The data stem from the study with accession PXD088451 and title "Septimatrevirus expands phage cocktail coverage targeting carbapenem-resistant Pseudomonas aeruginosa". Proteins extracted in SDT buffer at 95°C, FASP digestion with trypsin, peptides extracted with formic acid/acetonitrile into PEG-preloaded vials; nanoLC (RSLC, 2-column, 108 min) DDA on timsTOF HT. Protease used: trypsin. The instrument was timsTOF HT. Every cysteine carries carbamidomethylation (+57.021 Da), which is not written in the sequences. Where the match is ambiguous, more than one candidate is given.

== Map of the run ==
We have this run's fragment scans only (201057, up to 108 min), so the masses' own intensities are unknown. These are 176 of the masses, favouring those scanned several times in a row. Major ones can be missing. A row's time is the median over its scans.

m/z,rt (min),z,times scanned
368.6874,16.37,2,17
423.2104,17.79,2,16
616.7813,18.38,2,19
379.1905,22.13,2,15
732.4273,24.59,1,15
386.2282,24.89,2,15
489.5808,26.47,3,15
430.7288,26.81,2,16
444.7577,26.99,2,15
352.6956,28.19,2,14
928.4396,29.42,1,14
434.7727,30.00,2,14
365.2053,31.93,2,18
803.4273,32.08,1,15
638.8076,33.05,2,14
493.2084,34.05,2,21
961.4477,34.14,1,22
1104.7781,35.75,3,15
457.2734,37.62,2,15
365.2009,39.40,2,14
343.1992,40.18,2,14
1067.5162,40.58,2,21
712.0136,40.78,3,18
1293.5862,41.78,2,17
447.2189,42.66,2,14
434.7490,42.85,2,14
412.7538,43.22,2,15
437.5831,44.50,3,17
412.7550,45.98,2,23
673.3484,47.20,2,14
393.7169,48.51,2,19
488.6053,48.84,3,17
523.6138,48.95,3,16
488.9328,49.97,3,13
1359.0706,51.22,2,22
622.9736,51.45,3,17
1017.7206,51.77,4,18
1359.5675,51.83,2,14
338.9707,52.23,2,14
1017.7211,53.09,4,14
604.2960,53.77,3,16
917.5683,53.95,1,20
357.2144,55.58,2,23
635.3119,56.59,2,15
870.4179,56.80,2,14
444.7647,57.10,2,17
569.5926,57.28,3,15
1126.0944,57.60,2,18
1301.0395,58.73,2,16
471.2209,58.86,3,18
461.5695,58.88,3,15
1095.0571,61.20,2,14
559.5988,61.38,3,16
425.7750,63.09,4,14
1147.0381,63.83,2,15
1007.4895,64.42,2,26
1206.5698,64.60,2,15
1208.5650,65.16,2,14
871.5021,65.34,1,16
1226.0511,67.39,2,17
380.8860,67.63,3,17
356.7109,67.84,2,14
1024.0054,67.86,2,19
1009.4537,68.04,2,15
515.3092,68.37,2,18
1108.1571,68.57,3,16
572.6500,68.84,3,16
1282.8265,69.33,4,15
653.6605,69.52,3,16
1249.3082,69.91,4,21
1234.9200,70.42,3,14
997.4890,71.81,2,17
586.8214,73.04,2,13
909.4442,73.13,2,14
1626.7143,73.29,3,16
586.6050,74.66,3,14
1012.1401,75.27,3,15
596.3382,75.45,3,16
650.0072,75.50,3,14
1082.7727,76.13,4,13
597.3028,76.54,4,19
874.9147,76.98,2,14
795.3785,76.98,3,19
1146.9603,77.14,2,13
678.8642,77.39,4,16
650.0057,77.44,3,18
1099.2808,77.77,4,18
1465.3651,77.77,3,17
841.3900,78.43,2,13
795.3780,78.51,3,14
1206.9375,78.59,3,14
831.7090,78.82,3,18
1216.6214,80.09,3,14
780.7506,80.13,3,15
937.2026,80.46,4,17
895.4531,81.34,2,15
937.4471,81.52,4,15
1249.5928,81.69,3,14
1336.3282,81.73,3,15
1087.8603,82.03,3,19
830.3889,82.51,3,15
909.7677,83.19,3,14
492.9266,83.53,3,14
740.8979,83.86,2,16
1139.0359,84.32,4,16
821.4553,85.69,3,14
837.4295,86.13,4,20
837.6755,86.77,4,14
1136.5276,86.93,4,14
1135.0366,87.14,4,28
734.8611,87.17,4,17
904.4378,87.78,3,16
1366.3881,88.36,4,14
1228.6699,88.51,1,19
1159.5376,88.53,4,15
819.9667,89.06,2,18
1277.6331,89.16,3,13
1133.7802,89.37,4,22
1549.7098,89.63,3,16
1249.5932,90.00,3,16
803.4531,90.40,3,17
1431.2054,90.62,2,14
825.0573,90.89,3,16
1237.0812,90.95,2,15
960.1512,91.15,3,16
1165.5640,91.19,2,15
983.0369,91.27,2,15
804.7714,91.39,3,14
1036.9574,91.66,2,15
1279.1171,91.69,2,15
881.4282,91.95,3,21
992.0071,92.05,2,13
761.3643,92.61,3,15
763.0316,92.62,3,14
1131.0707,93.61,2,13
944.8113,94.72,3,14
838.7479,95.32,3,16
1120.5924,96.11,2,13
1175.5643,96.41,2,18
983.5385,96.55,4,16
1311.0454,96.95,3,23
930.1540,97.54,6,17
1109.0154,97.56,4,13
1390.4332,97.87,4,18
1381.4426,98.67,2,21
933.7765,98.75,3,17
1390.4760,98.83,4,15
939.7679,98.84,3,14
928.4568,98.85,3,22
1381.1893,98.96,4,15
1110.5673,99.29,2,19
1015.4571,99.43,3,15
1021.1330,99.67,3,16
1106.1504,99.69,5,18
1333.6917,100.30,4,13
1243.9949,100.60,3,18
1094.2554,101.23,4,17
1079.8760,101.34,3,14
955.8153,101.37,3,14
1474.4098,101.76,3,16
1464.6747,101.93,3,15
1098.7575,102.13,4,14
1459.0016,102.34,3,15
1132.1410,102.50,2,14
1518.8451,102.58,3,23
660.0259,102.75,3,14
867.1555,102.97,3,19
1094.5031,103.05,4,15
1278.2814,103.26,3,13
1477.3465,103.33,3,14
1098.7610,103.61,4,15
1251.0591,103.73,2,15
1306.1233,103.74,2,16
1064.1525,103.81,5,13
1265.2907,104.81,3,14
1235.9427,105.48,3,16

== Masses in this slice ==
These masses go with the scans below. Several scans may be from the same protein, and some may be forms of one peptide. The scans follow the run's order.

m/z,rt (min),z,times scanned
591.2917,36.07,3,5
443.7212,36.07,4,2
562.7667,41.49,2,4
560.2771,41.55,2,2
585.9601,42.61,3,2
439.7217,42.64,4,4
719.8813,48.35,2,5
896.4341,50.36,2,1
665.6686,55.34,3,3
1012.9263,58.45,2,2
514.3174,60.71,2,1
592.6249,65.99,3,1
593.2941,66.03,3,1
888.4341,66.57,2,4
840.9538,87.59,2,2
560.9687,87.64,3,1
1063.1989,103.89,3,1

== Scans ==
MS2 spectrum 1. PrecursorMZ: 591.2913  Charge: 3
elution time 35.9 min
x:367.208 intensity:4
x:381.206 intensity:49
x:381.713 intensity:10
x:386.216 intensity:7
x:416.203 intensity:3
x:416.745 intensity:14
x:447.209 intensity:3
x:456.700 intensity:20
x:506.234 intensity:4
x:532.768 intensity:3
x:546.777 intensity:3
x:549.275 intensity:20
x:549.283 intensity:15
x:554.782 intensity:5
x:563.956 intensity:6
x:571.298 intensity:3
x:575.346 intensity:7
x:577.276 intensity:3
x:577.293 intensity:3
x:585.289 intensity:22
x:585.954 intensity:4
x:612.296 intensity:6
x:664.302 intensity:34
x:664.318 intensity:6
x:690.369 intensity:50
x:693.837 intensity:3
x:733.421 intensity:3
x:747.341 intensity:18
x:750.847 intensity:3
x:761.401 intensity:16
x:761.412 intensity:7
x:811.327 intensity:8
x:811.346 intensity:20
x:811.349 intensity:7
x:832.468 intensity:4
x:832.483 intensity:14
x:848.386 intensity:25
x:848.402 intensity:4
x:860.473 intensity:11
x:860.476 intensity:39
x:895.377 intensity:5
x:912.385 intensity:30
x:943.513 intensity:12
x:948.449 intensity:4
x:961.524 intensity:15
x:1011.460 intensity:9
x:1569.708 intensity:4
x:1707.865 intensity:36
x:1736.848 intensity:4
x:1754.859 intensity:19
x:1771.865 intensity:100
Ranked matches:
1) ALRPHDAVTM[Oxidation]DYNPR: near certain, 99%
Peaks accounted for: y3 (386.216); y4 (549.275); y5 (664.302); y6 (811.346); y7 (912.385); y7^2 (456.700); y8 (1011.460); y8^2 (506.234); b5 (575.346); b6 (690.369); b7 (761.401); b7^2 (381.206); b8 (860.473); b9 (961.524); b10^2 (554.782); b11^2 (612.296); b12^2 (693.837); b13^2 (750.847); y6-CH4SO (747.341); y7-CH4SO (848.386); y7-NH3 (895.377); y13-H2O (1569.708); b9-H2O (943.513); a8 (832.483); precursor-H2O^3 (585.289); precursor (1771.865)

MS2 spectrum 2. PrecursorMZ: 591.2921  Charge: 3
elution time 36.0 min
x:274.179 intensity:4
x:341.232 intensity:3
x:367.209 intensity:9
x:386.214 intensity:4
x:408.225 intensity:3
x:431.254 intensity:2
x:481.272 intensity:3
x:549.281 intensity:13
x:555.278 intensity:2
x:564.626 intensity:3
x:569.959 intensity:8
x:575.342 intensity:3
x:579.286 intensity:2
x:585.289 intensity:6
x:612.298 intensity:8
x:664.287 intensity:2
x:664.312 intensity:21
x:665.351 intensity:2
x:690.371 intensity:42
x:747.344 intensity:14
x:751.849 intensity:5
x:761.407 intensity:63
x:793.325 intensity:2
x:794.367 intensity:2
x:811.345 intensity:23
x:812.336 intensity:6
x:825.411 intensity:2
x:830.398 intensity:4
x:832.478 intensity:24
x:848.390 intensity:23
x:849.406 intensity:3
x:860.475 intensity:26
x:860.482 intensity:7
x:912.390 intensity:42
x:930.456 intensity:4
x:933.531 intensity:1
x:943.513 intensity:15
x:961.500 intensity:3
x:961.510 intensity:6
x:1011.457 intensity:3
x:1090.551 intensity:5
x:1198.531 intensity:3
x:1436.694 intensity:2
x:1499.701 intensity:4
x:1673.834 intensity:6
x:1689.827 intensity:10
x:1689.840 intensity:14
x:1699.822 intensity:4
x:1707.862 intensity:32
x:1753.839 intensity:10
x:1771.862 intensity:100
Same precursor as scan 1 and at about the same time. The peaks in common include that scan's b9, b11^2, y3, y4, y5, y6, y7 and y8.
Ranked matches:
1) ALRPHDAVTM[Oxidation]DYNPR: near certain, 99%
Peaks accounted for: y3 (386.214); y4 (549.281); y5 (664.312); y6 (811.345); y7 (912.390); y8 (1011.457); y13^2 (794.367); b3 (341.232); b5 (575.342); b6 (690.371); b7 (761.407); b8 (860.475); b9 (961.510); b9^2 (481.272); b11^2 (612.298); y6-CH4SO (747.344); y6-H2O (793.325); y7-CH4SO (848.390); b9-H2O (943.513); b10-H2O (1090.551); b13-CH4SO (1436.694); a8 (832.478); a9 (933.531); precursor-CH4SO^3 (569.959); precursor-H2O^3 (585.289); precursor (1771.862)

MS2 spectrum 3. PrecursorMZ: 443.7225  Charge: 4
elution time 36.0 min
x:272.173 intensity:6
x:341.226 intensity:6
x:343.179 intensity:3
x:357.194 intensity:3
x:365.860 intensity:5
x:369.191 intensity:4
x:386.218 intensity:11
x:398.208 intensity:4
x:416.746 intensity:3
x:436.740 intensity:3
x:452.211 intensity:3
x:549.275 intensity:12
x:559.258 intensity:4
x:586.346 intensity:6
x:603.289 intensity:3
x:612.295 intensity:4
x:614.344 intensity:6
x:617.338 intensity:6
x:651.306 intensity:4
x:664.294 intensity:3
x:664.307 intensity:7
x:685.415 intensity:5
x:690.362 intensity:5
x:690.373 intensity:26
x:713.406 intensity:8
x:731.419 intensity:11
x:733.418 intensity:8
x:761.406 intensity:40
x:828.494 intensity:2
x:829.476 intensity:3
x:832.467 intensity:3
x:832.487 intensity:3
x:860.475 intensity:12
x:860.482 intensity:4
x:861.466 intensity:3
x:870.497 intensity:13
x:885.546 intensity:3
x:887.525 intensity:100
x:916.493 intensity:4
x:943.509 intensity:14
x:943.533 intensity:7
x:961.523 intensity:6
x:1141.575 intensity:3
The same neutral mass as scan 2, at another charge and at about the same time. Shared peaks include scan 2's b6, b7, b8, b9, b11^2, y3, y4 and y5.
Ranked matches:
1) ALRPHDAVTM[Oxidation]DYNPR: near certain, 99%
Peaks accounted for: y2 (272.173); y3 (386.218); y4 (549.275); y5 (664.307); b3 (341.226); b6 (690.373); b7 (761.406); b8 (860.475); b9 (961.523); b11^2 (612.295); y3-NH3 (369.191); b9-H2O (943.509); b11-H2O^2 (603.289)

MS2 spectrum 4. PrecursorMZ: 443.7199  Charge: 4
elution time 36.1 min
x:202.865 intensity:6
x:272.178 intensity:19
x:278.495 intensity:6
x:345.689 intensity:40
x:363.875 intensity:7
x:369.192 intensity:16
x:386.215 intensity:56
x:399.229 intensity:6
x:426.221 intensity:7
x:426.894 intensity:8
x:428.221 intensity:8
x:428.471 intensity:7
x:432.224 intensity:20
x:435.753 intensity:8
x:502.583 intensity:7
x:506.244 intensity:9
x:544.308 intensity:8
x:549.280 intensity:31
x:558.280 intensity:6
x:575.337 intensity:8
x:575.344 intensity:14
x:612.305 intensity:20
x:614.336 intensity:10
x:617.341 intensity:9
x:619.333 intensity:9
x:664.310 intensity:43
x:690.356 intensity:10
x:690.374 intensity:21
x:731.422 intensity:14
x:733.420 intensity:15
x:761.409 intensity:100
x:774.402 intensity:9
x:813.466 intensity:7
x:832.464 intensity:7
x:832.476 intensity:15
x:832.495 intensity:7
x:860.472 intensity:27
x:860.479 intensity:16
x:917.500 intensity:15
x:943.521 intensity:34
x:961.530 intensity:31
Same neutral mass as scan 1, at another charge and at about the same time. Shared peaks include that scan's b6, b7, b8, b9, b11^2, y3, y4 and y5.
Ranked matches:
1) ALRPHDAVTM[Oxidation]DYNPR: near certain, 99%
Peaks accounted for: y3 (386.215); y4 (549.280); y5 (664.310); b5 (575.344); b6 (690.374); b6^2 (345.689); b7 (761.409); b8 (860.472); b9 (961.530); b11^2 (612.305); y3-NH3 (369.192); b9-H2O (943.521)

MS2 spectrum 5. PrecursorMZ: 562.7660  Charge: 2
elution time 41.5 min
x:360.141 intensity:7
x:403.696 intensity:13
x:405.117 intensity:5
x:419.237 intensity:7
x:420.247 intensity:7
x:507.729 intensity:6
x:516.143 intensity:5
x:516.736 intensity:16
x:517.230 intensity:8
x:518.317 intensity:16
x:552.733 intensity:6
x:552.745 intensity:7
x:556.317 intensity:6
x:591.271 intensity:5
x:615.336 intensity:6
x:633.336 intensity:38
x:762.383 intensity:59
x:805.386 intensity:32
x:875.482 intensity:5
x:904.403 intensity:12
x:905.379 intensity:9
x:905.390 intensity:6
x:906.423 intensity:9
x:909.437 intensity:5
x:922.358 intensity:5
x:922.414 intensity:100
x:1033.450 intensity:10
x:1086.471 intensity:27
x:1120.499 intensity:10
Ranked matches:
1) AQCEDVMLR as its M+3 isotope: near certain, 99%
Protein: Uncharacterized protein (A0A6M4B9Y0, Pseudomonas phage Epa15)
Peaks accounted for: y3 (419.237); y4 (518.317); y5 (633.336); y6 (762.383); y7 (922.414); y5-H2O (615.336); y7-H2O (904.403); y7-NH3 (905.390); y8-NH3 (1033.450); y8-H2O^2 (516.736); y8-NH3^2 (517.230); precursor-NH3^2 (552.745)

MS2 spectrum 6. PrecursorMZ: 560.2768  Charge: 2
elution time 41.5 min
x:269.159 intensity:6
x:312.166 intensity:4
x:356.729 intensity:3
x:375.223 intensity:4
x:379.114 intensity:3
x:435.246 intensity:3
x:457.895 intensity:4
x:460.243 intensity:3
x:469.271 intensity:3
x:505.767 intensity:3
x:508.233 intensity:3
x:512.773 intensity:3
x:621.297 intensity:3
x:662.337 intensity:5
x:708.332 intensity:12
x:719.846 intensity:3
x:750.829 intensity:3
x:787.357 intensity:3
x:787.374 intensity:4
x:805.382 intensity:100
Ranked matches:
1) GGSLPSYEPGR: toss-up, 45%
2) GGSIPSYEPGR: toss-up, 45%
Protein: Uncharacterized protein (A0A6M4B9Y0, Pseudomonas phage Epa15)
Peaks accounted for under the best match: y5 (621.297); y6 (708.332); y7 (805.382); y3-NH3 (312.166); y7-H2O (787.374)

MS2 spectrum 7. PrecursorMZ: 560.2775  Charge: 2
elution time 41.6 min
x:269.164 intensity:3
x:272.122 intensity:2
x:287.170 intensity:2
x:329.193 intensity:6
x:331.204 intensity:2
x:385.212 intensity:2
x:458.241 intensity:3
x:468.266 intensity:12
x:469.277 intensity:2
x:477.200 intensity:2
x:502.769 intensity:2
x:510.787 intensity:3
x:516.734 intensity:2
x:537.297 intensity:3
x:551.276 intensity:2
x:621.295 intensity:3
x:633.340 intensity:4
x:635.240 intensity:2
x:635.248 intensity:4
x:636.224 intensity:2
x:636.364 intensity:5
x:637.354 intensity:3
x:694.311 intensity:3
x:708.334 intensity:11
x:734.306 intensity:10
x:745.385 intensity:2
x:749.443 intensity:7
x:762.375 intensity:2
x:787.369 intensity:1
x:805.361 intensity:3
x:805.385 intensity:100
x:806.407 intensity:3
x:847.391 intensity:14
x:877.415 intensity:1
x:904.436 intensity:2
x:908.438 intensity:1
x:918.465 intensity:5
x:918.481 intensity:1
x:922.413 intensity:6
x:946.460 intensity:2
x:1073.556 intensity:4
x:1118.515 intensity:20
Ranked matches:
1) GGSLPSYEPGR: toss-up, 50%
2) GGSIPSYEPGR: toss-up, 50%
Protein: Uncharacterized protein (A0A6M4B9Y0, Pseudomonas phage Epa15)
Peaks accounted for under the best match: y3 (329.193); y4 (458.241); y5 (621.295); y6 (708.334); y7 (805.385); y8 (918.465); y7-H2O (787.369); precursor-H2O^2 (551.276); int. PSYE (477.200)

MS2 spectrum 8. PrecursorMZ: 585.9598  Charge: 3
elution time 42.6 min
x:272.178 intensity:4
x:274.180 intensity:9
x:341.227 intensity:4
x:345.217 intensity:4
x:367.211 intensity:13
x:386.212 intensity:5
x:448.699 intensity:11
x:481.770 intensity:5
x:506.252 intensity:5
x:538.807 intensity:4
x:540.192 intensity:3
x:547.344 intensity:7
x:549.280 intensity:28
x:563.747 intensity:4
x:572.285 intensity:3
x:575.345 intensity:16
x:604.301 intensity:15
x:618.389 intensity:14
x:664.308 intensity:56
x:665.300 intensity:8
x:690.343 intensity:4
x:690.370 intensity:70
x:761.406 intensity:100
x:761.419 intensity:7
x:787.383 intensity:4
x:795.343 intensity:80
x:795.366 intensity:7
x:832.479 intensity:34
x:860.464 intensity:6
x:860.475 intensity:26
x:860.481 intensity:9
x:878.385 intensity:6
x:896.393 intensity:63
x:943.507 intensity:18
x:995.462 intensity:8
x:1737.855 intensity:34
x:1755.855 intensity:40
Compared with scan 4, the neutral mass is about 15.99 Da lighter. The peaks in common include that scan's b5, b6, b7, b8, y3, y4 and y5. Moved by the same mass, divided by the ion's charge: scan 4's b11^2 to 604.301.
Ranked matches:
1) ALRPHDAVTMDYNPR: near certain, 99%
Peaks accounted for: y3 (386.212); y4 (549.280); y5 (664.308); y6 (795.343); y7 (896.393); y7^2 (448.699); y8 (995.462); b3 (341.227); b5 (575.345); b6 (690.370); b7 (761.406); b8 (860.475); b11^2 (604.301); y7-H2O (878.385); b9-H2O (943.507); a5 (547.344); a8 (832.479); precursor (1755.855)

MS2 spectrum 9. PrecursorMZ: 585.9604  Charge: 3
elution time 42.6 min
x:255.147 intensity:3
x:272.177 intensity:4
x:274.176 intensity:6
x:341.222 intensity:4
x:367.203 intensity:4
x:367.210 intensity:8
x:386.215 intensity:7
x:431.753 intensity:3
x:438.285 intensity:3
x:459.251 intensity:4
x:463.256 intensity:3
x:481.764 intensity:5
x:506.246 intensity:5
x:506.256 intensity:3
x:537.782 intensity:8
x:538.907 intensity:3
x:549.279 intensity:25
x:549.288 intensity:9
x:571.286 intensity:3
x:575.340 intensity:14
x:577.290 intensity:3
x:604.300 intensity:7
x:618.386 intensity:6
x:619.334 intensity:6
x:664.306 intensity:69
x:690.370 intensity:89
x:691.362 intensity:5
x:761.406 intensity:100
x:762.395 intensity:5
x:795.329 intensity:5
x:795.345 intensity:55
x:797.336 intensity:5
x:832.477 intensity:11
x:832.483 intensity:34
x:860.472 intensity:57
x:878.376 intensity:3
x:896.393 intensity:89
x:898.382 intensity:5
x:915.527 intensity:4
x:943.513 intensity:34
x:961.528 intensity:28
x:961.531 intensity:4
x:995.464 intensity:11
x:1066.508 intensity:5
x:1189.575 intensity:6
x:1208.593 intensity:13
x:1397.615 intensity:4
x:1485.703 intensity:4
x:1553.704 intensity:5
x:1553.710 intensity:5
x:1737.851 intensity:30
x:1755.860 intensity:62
Same precursor as scan 8 and at about the same time. Shared peaks include scan 8's b8, b11^2, y3, y4, y5, y6, y7 and y8.
Ranked matches:
1) ALRPHDAVTMDYNPR: near certain, 99%
Peaks accounted for: y3 (386.215); y4 (549.279); y5 (664.306); y6 (795.345); y7 (896.393); y8 (995.464); y9 (1066.508); b4 (438.285); b5 (575.340); b6 (690.370); b7 (761.406); b8 (860.472); b9 (961.528); b11^2 (604.300); y2-NH3 (255.147); y7-H2O (878.376); y12-H2O (1397.615); b9-H2O (943.513); b10-H2O^2 (537.782); b11-H2O (1189.575); a8 (832.477); precursor (1755.860); int. RPHD (506.246)

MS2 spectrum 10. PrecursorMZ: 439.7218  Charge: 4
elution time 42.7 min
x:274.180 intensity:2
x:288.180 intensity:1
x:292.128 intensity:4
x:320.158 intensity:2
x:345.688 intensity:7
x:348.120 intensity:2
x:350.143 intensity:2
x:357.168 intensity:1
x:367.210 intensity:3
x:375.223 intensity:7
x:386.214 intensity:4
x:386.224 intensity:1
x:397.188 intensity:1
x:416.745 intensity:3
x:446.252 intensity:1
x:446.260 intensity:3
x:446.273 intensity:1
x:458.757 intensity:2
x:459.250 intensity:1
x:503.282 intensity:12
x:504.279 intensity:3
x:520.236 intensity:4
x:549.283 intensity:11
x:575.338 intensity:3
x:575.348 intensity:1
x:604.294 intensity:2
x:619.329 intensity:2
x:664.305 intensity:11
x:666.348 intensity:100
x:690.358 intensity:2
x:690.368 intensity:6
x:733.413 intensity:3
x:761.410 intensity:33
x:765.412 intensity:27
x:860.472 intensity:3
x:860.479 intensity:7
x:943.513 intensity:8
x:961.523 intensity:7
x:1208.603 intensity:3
Same neutral mass as scan 8, at another charge and at about the same time. The peaks in common include that scan's b5, b6, b7, b8, b11^2, y3, y4 and y5.
Ranked matches:
1) ALRPHDAVTMDYNPR: near certain, 99%
Peaks accounted for: y3 (386.214); y4 (549.283); y5 (664.305); b5 (575.338); b6 (690.368); b6^2 (345.688); b7 (761.410); b8 (860.472); b9 (961.523); b11^2 (604.294); b9-H2O (943.513); a7 (733.413); int. TMD (348.120); int. PHD (350.143)

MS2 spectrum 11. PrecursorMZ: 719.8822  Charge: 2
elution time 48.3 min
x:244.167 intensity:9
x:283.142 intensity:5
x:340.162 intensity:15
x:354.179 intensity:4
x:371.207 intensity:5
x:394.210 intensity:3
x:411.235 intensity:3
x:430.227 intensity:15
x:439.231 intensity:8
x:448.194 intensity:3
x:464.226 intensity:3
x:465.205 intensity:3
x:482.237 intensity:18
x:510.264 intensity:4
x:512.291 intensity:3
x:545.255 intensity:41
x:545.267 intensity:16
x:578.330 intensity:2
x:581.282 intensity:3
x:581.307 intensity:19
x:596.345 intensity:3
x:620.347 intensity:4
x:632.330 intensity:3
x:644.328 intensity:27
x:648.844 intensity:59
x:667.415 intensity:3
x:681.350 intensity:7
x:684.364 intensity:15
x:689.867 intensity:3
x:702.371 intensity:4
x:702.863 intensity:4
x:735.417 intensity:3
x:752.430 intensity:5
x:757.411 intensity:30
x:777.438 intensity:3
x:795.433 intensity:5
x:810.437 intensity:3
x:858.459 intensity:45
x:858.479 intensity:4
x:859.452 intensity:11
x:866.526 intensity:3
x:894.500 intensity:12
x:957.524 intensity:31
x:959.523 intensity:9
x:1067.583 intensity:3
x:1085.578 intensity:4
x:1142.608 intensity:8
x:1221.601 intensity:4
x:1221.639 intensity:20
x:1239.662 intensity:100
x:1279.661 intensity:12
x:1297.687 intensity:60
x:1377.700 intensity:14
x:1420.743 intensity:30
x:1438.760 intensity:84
Ranked matches:
1) AAGPGQVTLVN[Deamidated]GEPK: near certain, 99%
Peaks accounted for: y2 (244.167); y4 (430.227); y5 (545.255); y6 (644.328); y7 (757.411); y8 (858.459); y9 (957.524); y10 (1085.578); y11 (1142.608); y12 (1239.662); y13^2 (648.844); y14^2 (684.364); b5 (354.179); b6 (482.237); b7 (581.307); b9 (795.433); b10 (894.500); y10-H2O (1067.583); y12-H2O (1221.639); y13-NH3 (1279.661); b6-H2O (464.226); b6-NH3 (465.205); b9-H2O (777.438); precursor (1438.760); int. PGQ (283.142); int. GPGQ (340.162); int. PGQVTL (596.345)

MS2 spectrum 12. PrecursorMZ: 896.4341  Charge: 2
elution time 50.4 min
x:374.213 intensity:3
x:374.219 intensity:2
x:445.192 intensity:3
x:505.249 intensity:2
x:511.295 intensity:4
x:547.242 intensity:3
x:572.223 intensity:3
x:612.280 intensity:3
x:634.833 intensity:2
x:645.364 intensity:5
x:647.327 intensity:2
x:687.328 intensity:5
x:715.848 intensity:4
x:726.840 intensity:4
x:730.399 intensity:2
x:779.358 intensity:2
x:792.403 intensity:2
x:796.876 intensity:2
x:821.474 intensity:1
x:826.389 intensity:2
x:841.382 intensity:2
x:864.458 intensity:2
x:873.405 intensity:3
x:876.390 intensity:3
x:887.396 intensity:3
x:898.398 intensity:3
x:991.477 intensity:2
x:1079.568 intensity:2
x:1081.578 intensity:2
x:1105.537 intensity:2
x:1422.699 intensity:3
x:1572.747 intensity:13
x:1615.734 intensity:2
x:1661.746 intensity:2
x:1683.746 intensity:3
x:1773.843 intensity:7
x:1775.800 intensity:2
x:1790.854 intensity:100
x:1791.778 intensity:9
Ranked matches:
1) ISDEELNQAM[Oxidation]GTIAQR: very likely, 90%
Peaks accounted for: y3 (374.213); y6 (645.364); y7 (792.403); y10 (1105.537); b4 (445.192); y15-NH3 (1661.746)

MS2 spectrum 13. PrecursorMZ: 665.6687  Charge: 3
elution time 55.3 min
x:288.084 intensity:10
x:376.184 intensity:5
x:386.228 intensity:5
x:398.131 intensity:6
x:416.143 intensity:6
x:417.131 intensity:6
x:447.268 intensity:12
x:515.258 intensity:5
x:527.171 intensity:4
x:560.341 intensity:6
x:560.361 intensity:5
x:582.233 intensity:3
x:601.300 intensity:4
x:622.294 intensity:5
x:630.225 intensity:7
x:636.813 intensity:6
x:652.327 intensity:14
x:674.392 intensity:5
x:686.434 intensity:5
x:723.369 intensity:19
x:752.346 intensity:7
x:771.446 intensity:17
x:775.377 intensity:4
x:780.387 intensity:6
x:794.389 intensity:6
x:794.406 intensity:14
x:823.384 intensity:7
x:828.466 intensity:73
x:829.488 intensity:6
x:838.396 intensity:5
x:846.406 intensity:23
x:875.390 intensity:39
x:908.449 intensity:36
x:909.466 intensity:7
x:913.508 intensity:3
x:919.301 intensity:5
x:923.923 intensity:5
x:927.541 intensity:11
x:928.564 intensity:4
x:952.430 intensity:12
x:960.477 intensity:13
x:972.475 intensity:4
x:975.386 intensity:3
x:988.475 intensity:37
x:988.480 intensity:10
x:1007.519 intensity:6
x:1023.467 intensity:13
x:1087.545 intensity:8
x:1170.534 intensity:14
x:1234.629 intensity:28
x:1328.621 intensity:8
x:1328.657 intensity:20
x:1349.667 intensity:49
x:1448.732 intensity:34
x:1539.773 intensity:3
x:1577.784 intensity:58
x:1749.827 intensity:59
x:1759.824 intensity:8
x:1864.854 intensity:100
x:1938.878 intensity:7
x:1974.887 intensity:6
Ranked matches:
1) YLTHSSEGIVNAAYLNDK: very likely, 90%
Peaks accounted for: y3 (376.184); y5 (652.327); y6 (723.369); y7 (794.406); y8 (908.449); y9 (1007.519); b4 (515.258); b8 (875.390); b9 (988.475); b10 (1087.545); b11^2 (601.300); b12^2 (636.813); a9 (960.477)
Further peaks fit a co-eluting peptide: ASFAEAEEFAEK, charge 2, m/z 664.81; its peaks: y6 (752.346); y7 (823.384); y8 (952.430); y9 (1023.467); y10 (1170.534)

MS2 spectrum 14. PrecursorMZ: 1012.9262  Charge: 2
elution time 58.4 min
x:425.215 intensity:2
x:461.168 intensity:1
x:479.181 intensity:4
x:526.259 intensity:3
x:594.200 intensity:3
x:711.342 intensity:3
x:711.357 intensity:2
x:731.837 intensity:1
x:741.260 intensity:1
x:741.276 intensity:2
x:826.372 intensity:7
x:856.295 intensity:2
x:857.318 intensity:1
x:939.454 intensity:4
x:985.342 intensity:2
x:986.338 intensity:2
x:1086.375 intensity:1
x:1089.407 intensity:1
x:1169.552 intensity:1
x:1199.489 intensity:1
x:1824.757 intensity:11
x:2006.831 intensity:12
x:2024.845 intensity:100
Ranked matches:
1) AEYDDFDETIDGQTYSR: near certain, 99%
Peaks accounted for: y3 (425.215); y4 (526.259); y6 (711.342); y7 (826.372); y8 (939.454); y10 (1169.552); y15 (1824.757); b4 (479.181); b5 (594.200); b6 (741.276); b7 (856.295); b8 (985.342); b9 (1086.375); b10 (1199.489); b4-H2O (461.168); precursor (2024.845); b8 M+1 (986.338)

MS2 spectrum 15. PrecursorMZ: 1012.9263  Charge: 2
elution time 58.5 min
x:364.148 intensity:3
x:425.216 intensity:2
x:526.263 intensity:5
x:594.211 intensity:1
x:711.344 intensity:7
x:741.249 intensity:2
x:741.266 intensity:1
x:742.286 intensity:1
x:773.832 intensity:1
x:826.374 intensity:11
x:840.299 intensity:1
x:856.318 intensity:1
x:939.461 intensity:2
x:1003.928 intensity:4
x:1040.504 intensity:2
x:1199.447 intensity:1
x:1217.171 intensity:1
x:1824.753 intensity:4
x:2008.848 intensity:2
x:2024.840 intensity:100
The same precursor as scan 14 and at about the same time. Shared peaks include that scan's b5, b6, y3, y4, y6, y7, y8 and y15.
Ranked matches:
1) AEYDDFDETIDGQTYSR: near certain, 99%
Peaks accounted for: y3 (425.216); y4 (526.263); y6 (711.344); y7 (826.374); y8 (939.461); y9 (1040.504); y13^2 (773.832); y15 (1824.753); b3 (364.148); b5 (594.211); b6 (741.266); precursor-H2O^2 (1003.928); precursor (2024.840)

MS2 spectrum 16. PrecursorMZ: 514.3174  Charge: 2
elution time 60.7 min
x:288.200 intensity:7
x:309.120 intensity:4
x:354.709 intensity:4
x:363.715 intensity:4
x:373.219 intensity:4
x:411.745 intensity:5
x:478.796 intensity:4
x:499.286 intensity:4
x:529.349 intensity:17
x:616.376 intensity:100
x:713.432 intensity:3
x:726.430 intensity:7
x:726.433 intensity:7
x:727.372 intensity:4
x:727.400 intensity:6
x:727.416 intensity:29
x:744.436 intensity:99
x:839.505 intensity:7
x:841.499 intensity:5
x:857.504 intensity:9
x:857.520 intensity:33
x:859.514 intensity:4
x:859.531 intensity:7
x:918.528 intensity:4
Ranked matches:
1) GLLQSQLIR: near certain, 98%
Peaks accounted for: y2 (288.200); y4 (529.349); y5 (616.376); y6 (744.436); y7 (857.520); b5 (499.286); y6-H2O (726.430); y6-NH3 (727.416); y6-H2O^2 (363.715); y7-H2O (839.505)

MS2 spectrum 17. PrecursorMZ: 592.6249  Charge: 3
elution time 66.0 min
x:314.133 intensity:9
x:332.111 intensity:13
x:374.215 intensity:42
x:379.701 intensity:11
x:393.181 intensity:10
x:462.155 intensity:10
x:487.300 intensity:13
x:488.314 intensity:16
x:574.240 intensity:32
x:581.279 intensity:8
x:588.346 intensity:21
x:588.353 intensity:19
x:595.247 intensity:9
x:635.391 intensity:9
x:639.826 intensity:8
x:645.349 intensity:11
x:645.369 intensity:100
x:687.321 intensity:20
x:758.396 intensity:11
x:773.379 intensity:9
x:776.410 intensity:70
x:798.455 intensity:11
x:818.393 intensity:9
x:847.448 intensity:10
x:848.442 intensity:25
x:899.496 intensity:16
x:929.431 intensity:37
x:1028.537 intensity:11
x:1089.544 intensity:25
Relative to scan 12, the neutral mass is about 16.00 Da lighter. Recurring here: scan 12's y3 and y6. Shifted by that mass: that scan's y7 to 776.410, y10 to 1089.544.
Ranked matches:
1) ISDEELNQAMGTIAQR: near certain, 99%
Peaks accounted for: y3 (374.215); y4 (487.300); y5 (588.346); y6 (645.369); y7 (776.410); y8 (847.448); y10 (1089.544); b5 (574.240); b6 (687.321); b8 (929.431); y7-H2O (758.396); y7-H2O^2 (379.701); int. SDE (332.111)

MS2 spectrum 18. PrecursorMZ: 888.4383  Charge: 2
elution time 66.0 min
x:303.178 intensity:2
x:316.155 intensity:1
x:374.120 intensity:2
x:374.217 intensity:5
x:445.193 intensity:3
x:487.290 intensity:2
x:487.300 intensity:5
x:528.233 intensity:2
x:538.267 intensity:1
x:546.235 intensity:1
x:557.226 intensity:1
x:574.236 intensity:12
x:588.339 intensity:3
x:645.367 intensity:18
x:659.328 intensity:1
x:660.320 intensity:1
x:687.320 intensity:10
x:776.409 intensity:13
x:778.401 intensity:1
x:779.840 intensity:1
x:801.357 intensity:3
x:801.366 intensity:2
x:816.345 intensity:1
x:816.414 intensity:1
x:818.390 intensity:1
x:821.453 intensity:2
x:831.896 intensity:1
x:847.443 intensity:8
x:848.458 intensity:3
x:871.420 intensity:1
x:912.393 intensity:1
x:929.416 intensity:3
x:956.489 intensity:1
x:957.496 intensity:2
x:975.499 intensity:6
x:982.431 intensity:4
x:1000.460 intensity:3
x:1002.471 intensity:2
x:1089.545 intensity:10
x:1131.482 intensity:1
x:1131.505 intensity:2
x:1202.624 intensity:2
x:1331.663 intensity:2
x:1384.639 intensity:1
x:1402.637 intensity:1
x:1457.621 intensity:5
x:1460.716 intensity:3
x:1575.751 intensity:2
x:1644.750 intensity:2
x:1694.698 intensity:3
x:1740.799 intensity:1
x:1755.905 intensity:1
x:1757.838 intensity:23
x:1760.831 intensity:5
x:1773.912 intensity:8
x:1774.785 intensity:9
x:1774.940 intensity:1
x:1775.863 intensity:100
Same neutral mass as scan 17, at another charge and at about the same time. The peaks in common include that scan's b8, y3, y4, y5, y6, y7, y8 and y10.
Ranked matches:
1) ISDEELNQAMGTIAQR: near certain, 99%
Peaks accounted for: y2 (303.178); y3 (374.217); y4 (487.300); y5 (588.339); y6 (645.367); y7 (776.409); y8 (847.443); y9 (975.499); y10 (1089.545); y11 (1202.624); y12 (1331.663); y13 (1460.716); y14 (1575.751); y15^2 (831.896); b3 (316.155); b4 (445.193); b5 (574.236); b6 (687.320); b7 (801.366); b8 (929.416); b9 (1000.460); b10 (1131.505); b13 (1402.637); y9-H2O (957.496); y15-H2O (1644.750); b8-NH3 (912.393); b9-H2O (982.431); b13-H2O (1384.639); a6 (659.328); precursor (1775.863); int. DEE (374.120)

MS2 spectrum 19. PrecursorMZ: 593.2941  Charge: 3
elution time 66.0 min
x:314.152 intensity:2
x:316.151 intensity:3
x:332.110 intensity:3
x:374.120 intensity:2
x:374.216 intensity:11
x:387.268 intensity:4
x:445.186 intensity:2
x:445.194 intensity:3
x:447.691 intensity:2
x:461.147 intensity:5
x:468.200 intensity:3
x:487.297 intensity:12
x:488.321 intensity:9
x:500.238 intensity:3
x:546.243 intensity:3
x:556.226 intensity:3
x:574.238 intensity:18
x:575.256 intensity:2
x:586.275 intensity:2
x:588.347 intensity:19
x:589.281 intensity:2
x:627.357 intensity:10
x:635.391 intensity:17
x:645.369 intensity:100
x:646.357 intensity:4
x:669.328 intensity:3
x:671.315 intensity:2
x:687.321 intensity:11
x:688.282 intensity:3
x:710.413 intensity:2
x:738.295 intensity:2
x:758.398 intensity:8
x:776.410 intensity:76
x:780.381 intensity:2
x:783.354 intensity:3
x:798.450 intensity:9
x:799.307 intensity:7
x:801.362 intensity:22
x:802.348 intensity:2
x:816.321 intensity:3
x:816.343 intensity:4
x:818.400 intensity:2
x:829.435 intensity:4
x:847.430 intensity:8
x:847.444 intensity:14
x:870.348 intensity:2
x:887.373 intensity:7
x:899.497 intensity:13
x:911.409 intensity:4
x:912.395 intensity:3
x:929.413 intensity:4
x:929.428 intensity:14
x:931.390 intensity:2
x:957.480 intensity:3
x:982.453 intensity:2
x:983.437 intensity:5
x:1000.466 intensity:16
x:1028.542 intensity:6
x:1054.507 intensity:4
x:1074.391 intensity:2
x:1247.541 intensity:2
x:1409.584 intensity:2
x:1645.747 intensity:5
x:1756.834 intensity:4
Ranked matches:
1) ISDEELNQAMGTIAQR as its M+2 isotope: near certain, 99%
Peaks accounted for: y3 (374.216); y4 (487.297); y5 (588.347); y6 (645.369); y7 (776.410); y8 (847.444); b3 (316.151); b4 (445.194); b5 (574.238); b6 (687.321); b7 (801.362); b8 (929.428); b9 (1000.466); y6-H2O (627.357); y7-H2O (758.398); y8-H2O (829.435); y15-NH3 (1645.747); b5-H2O (556.226); b7-H2O (783.354); b8-H2O (911.409); b8-NH3 (912.395); b9-H2O (982.453); b9-NH3 (983.437); a5 (546.243); int. SDE (332.110); int. DEE (374.120); int. NQAM (445.186)

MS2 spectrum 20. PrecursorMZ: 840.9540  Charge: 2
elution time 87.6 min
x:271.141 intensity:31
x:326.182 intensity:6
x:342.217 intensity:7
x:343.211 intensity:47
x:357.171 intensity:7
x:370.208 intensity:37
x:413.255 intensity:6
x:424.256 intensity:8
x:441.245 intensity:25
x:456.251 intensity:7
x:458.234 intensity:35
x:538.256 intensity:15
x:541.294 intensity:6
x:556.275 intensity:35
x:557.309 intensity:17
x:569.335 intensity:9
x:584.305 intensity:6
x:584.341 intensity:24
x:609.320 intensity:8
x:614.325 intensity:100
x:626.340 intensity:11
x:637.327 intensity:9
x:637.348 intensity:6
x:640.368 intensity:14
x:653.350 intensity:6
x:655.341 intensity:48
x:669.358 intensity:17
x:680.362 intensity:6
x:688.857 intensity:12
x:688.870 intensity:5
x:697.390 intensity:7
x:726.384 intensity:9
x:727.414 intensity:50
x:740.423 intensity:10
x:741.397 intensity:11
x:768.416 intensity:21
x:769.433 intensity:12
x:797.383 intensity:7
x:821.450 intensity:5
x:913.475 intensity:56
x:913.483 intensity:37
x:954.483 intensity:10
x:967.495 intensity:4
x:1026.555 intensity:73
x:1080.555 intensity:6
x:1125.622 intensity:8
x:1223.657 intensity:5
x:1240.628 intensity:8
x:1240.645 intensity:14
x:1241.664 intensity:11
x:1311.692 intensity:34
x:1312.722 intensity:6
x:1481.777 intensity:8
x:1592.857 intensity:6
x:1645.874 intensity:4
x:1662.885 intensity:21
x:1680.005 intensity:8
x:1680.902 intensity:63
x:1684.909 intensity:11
Ranked matches:
1) AQAVADVLADLGVDPAR: near certain, 99%
Peaks accounted for: y3 (343.211); y4 (458.234); y5 (557.309); y6 (614.325); y7 (727.414); y9 (913.475); y10 (1026.555); y11 (1125.622); y12 (1240.645); y13 (1311.692); y15 (1481.777); y15^2 (741.397); b3 (271.141); b4 (370.208); b5 (441.245); b6 (556.275); b7 (655.341); b8 (768.416); b10 (954.483); b13 (1223.657); y3-NH3 (326.182); y16-NH3 (1592.857); b6-H2O (538.256); b7-H2O (637.327); b9-H2O (821.450)

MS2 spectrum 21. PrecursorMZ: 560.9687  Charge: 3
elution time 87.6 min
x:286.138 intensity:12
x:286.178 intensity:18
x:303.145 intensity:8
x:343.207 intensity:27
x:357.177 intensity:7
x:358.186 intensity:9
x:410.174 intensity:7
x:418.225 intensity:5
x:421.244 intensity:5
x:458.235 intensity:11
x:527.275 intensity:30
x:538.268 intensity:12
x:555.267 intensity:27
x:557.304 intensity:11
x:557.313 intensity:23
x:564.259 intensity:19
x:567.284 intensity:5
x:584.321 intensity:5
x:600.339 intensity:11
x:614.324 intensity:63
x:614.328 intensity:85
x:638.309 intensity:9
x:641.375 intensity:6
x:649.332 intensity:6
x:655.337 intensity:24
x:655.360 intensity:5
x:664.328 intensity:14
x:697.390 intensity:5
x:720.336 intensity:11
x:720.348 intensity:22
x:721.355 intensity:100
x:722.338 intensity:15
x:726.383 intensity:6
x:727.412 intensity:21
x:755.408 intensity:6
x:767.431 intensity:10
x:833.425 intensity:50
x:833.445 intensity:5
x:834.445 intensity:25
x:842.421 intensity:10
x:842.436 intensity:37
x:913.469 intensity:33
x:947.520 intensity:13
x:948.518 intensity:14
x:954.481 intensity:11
Same neutral mass as scan 20, in a different charge state and at about the same time. Recurring here: scan 20's b7, b10, y3, y4, y5, y6, y7 and y9.
Ranked matches:
1) AQAVADVLADLGVDPAR: near certain, 99%
Peaks accounted for: y3 (343.207); y4 (458.235); y5 (557.304); y6 (614.324); y7 (727.412); y8 (842.436); y9 (913.469); b7 (655.337); b10 (954.481); b6-H2O (538.268); b7-NH3 (638.309); int. VAD (286.138); int. AVAD (357.177)

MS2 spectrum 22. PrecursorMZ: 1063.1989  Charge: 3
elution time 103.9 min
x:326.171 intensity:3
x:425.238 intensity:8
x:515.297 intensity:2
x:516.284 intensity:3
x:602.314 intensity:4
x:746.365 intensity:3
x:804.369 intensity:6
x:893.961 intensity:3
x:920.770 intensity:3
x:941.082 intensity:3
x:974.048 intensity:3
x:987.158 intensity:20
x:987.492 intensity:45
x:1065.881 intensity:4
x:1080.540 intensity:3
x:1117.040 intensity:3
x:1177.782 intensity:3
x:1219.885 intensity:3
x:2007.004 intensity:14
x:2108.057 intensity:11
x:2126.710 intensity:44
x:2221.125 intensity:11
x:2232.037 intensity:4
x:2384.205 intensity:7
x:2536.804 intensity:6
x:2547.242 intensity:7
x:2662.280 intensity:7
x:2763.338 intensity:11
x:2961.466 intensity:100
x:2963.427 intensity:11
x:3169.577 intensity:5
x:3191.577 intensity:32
Ranked matches:
1) DLPVTDYYLTGYSLGALNAAFVSHLDESR: very likely, 90%
Peaks accounted for: y17^2 (893.961); y19 (2007.004); y20 (2108.057); y21 (2221.125); y22 (2384.205); y23 (2547.242); y24 (2662.280); y25 (2763.338); y27^3 (987.158); b3 (326.171); b4 (425.238); b7 (804.369); b9 (1080.540); y27^3 M+1 (987.492)

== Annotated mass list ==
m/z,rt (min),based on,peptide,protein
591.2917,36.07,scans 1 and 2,ALRPHDAVTM[Oxidation]DYNPR,-
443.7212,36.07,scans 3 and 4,ALRPHDAVTM[Oxidation]DYNPR,-
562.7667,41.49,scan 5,AQCEDVMLR as its M+3 isotope,Uncharacterized protein (A0A6M4B9Y0)
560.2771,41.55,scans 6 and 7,GGSLPSYEPGR (I or L uncertain),Uncharacterized protein (A0A6M4B9Y0)
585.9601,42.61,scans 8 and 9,ALRPHDAVTMDYNPR,-
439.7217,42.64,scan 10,ALRPHDAVTMDYNPR,-
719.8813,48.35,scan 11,AAGPGQVTLVN[Deamidated]GEPK,-
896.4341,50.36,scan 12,ISDEELNQAM[Oxidation]GTIAQR,-
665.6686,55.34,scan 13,YLTHSSEGIVNAAYLNDK,-
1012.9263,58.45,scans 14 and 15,AEYDDFDETIDGQTYSR,-
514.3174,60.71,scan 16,GLLQSQLIR,-
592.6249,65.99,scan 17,ISDEELNQAMGTIAQR,-
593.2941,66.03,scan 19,ISDEELNQAMGTIAQR as its M+2 isotope,-
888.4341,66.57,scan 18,ISDEELNQAMGTIAQR,-
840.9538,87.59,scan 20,AQAVADVLADLGVDPAR,-
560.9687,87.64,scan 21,AQAVADVLADLGVDPAR,-
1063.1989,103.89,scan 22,DLPVTDYYLTGYSLGALNAAFVSHLDESR,-

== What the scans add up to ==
- Scans 5, 6 and 7: 2 peptides of Uncharacterized protein (A0A6M4B9Y0, Pseudomonas phage Epa15). These scans cover residues 34-42 and 93-103 of its 107 residues.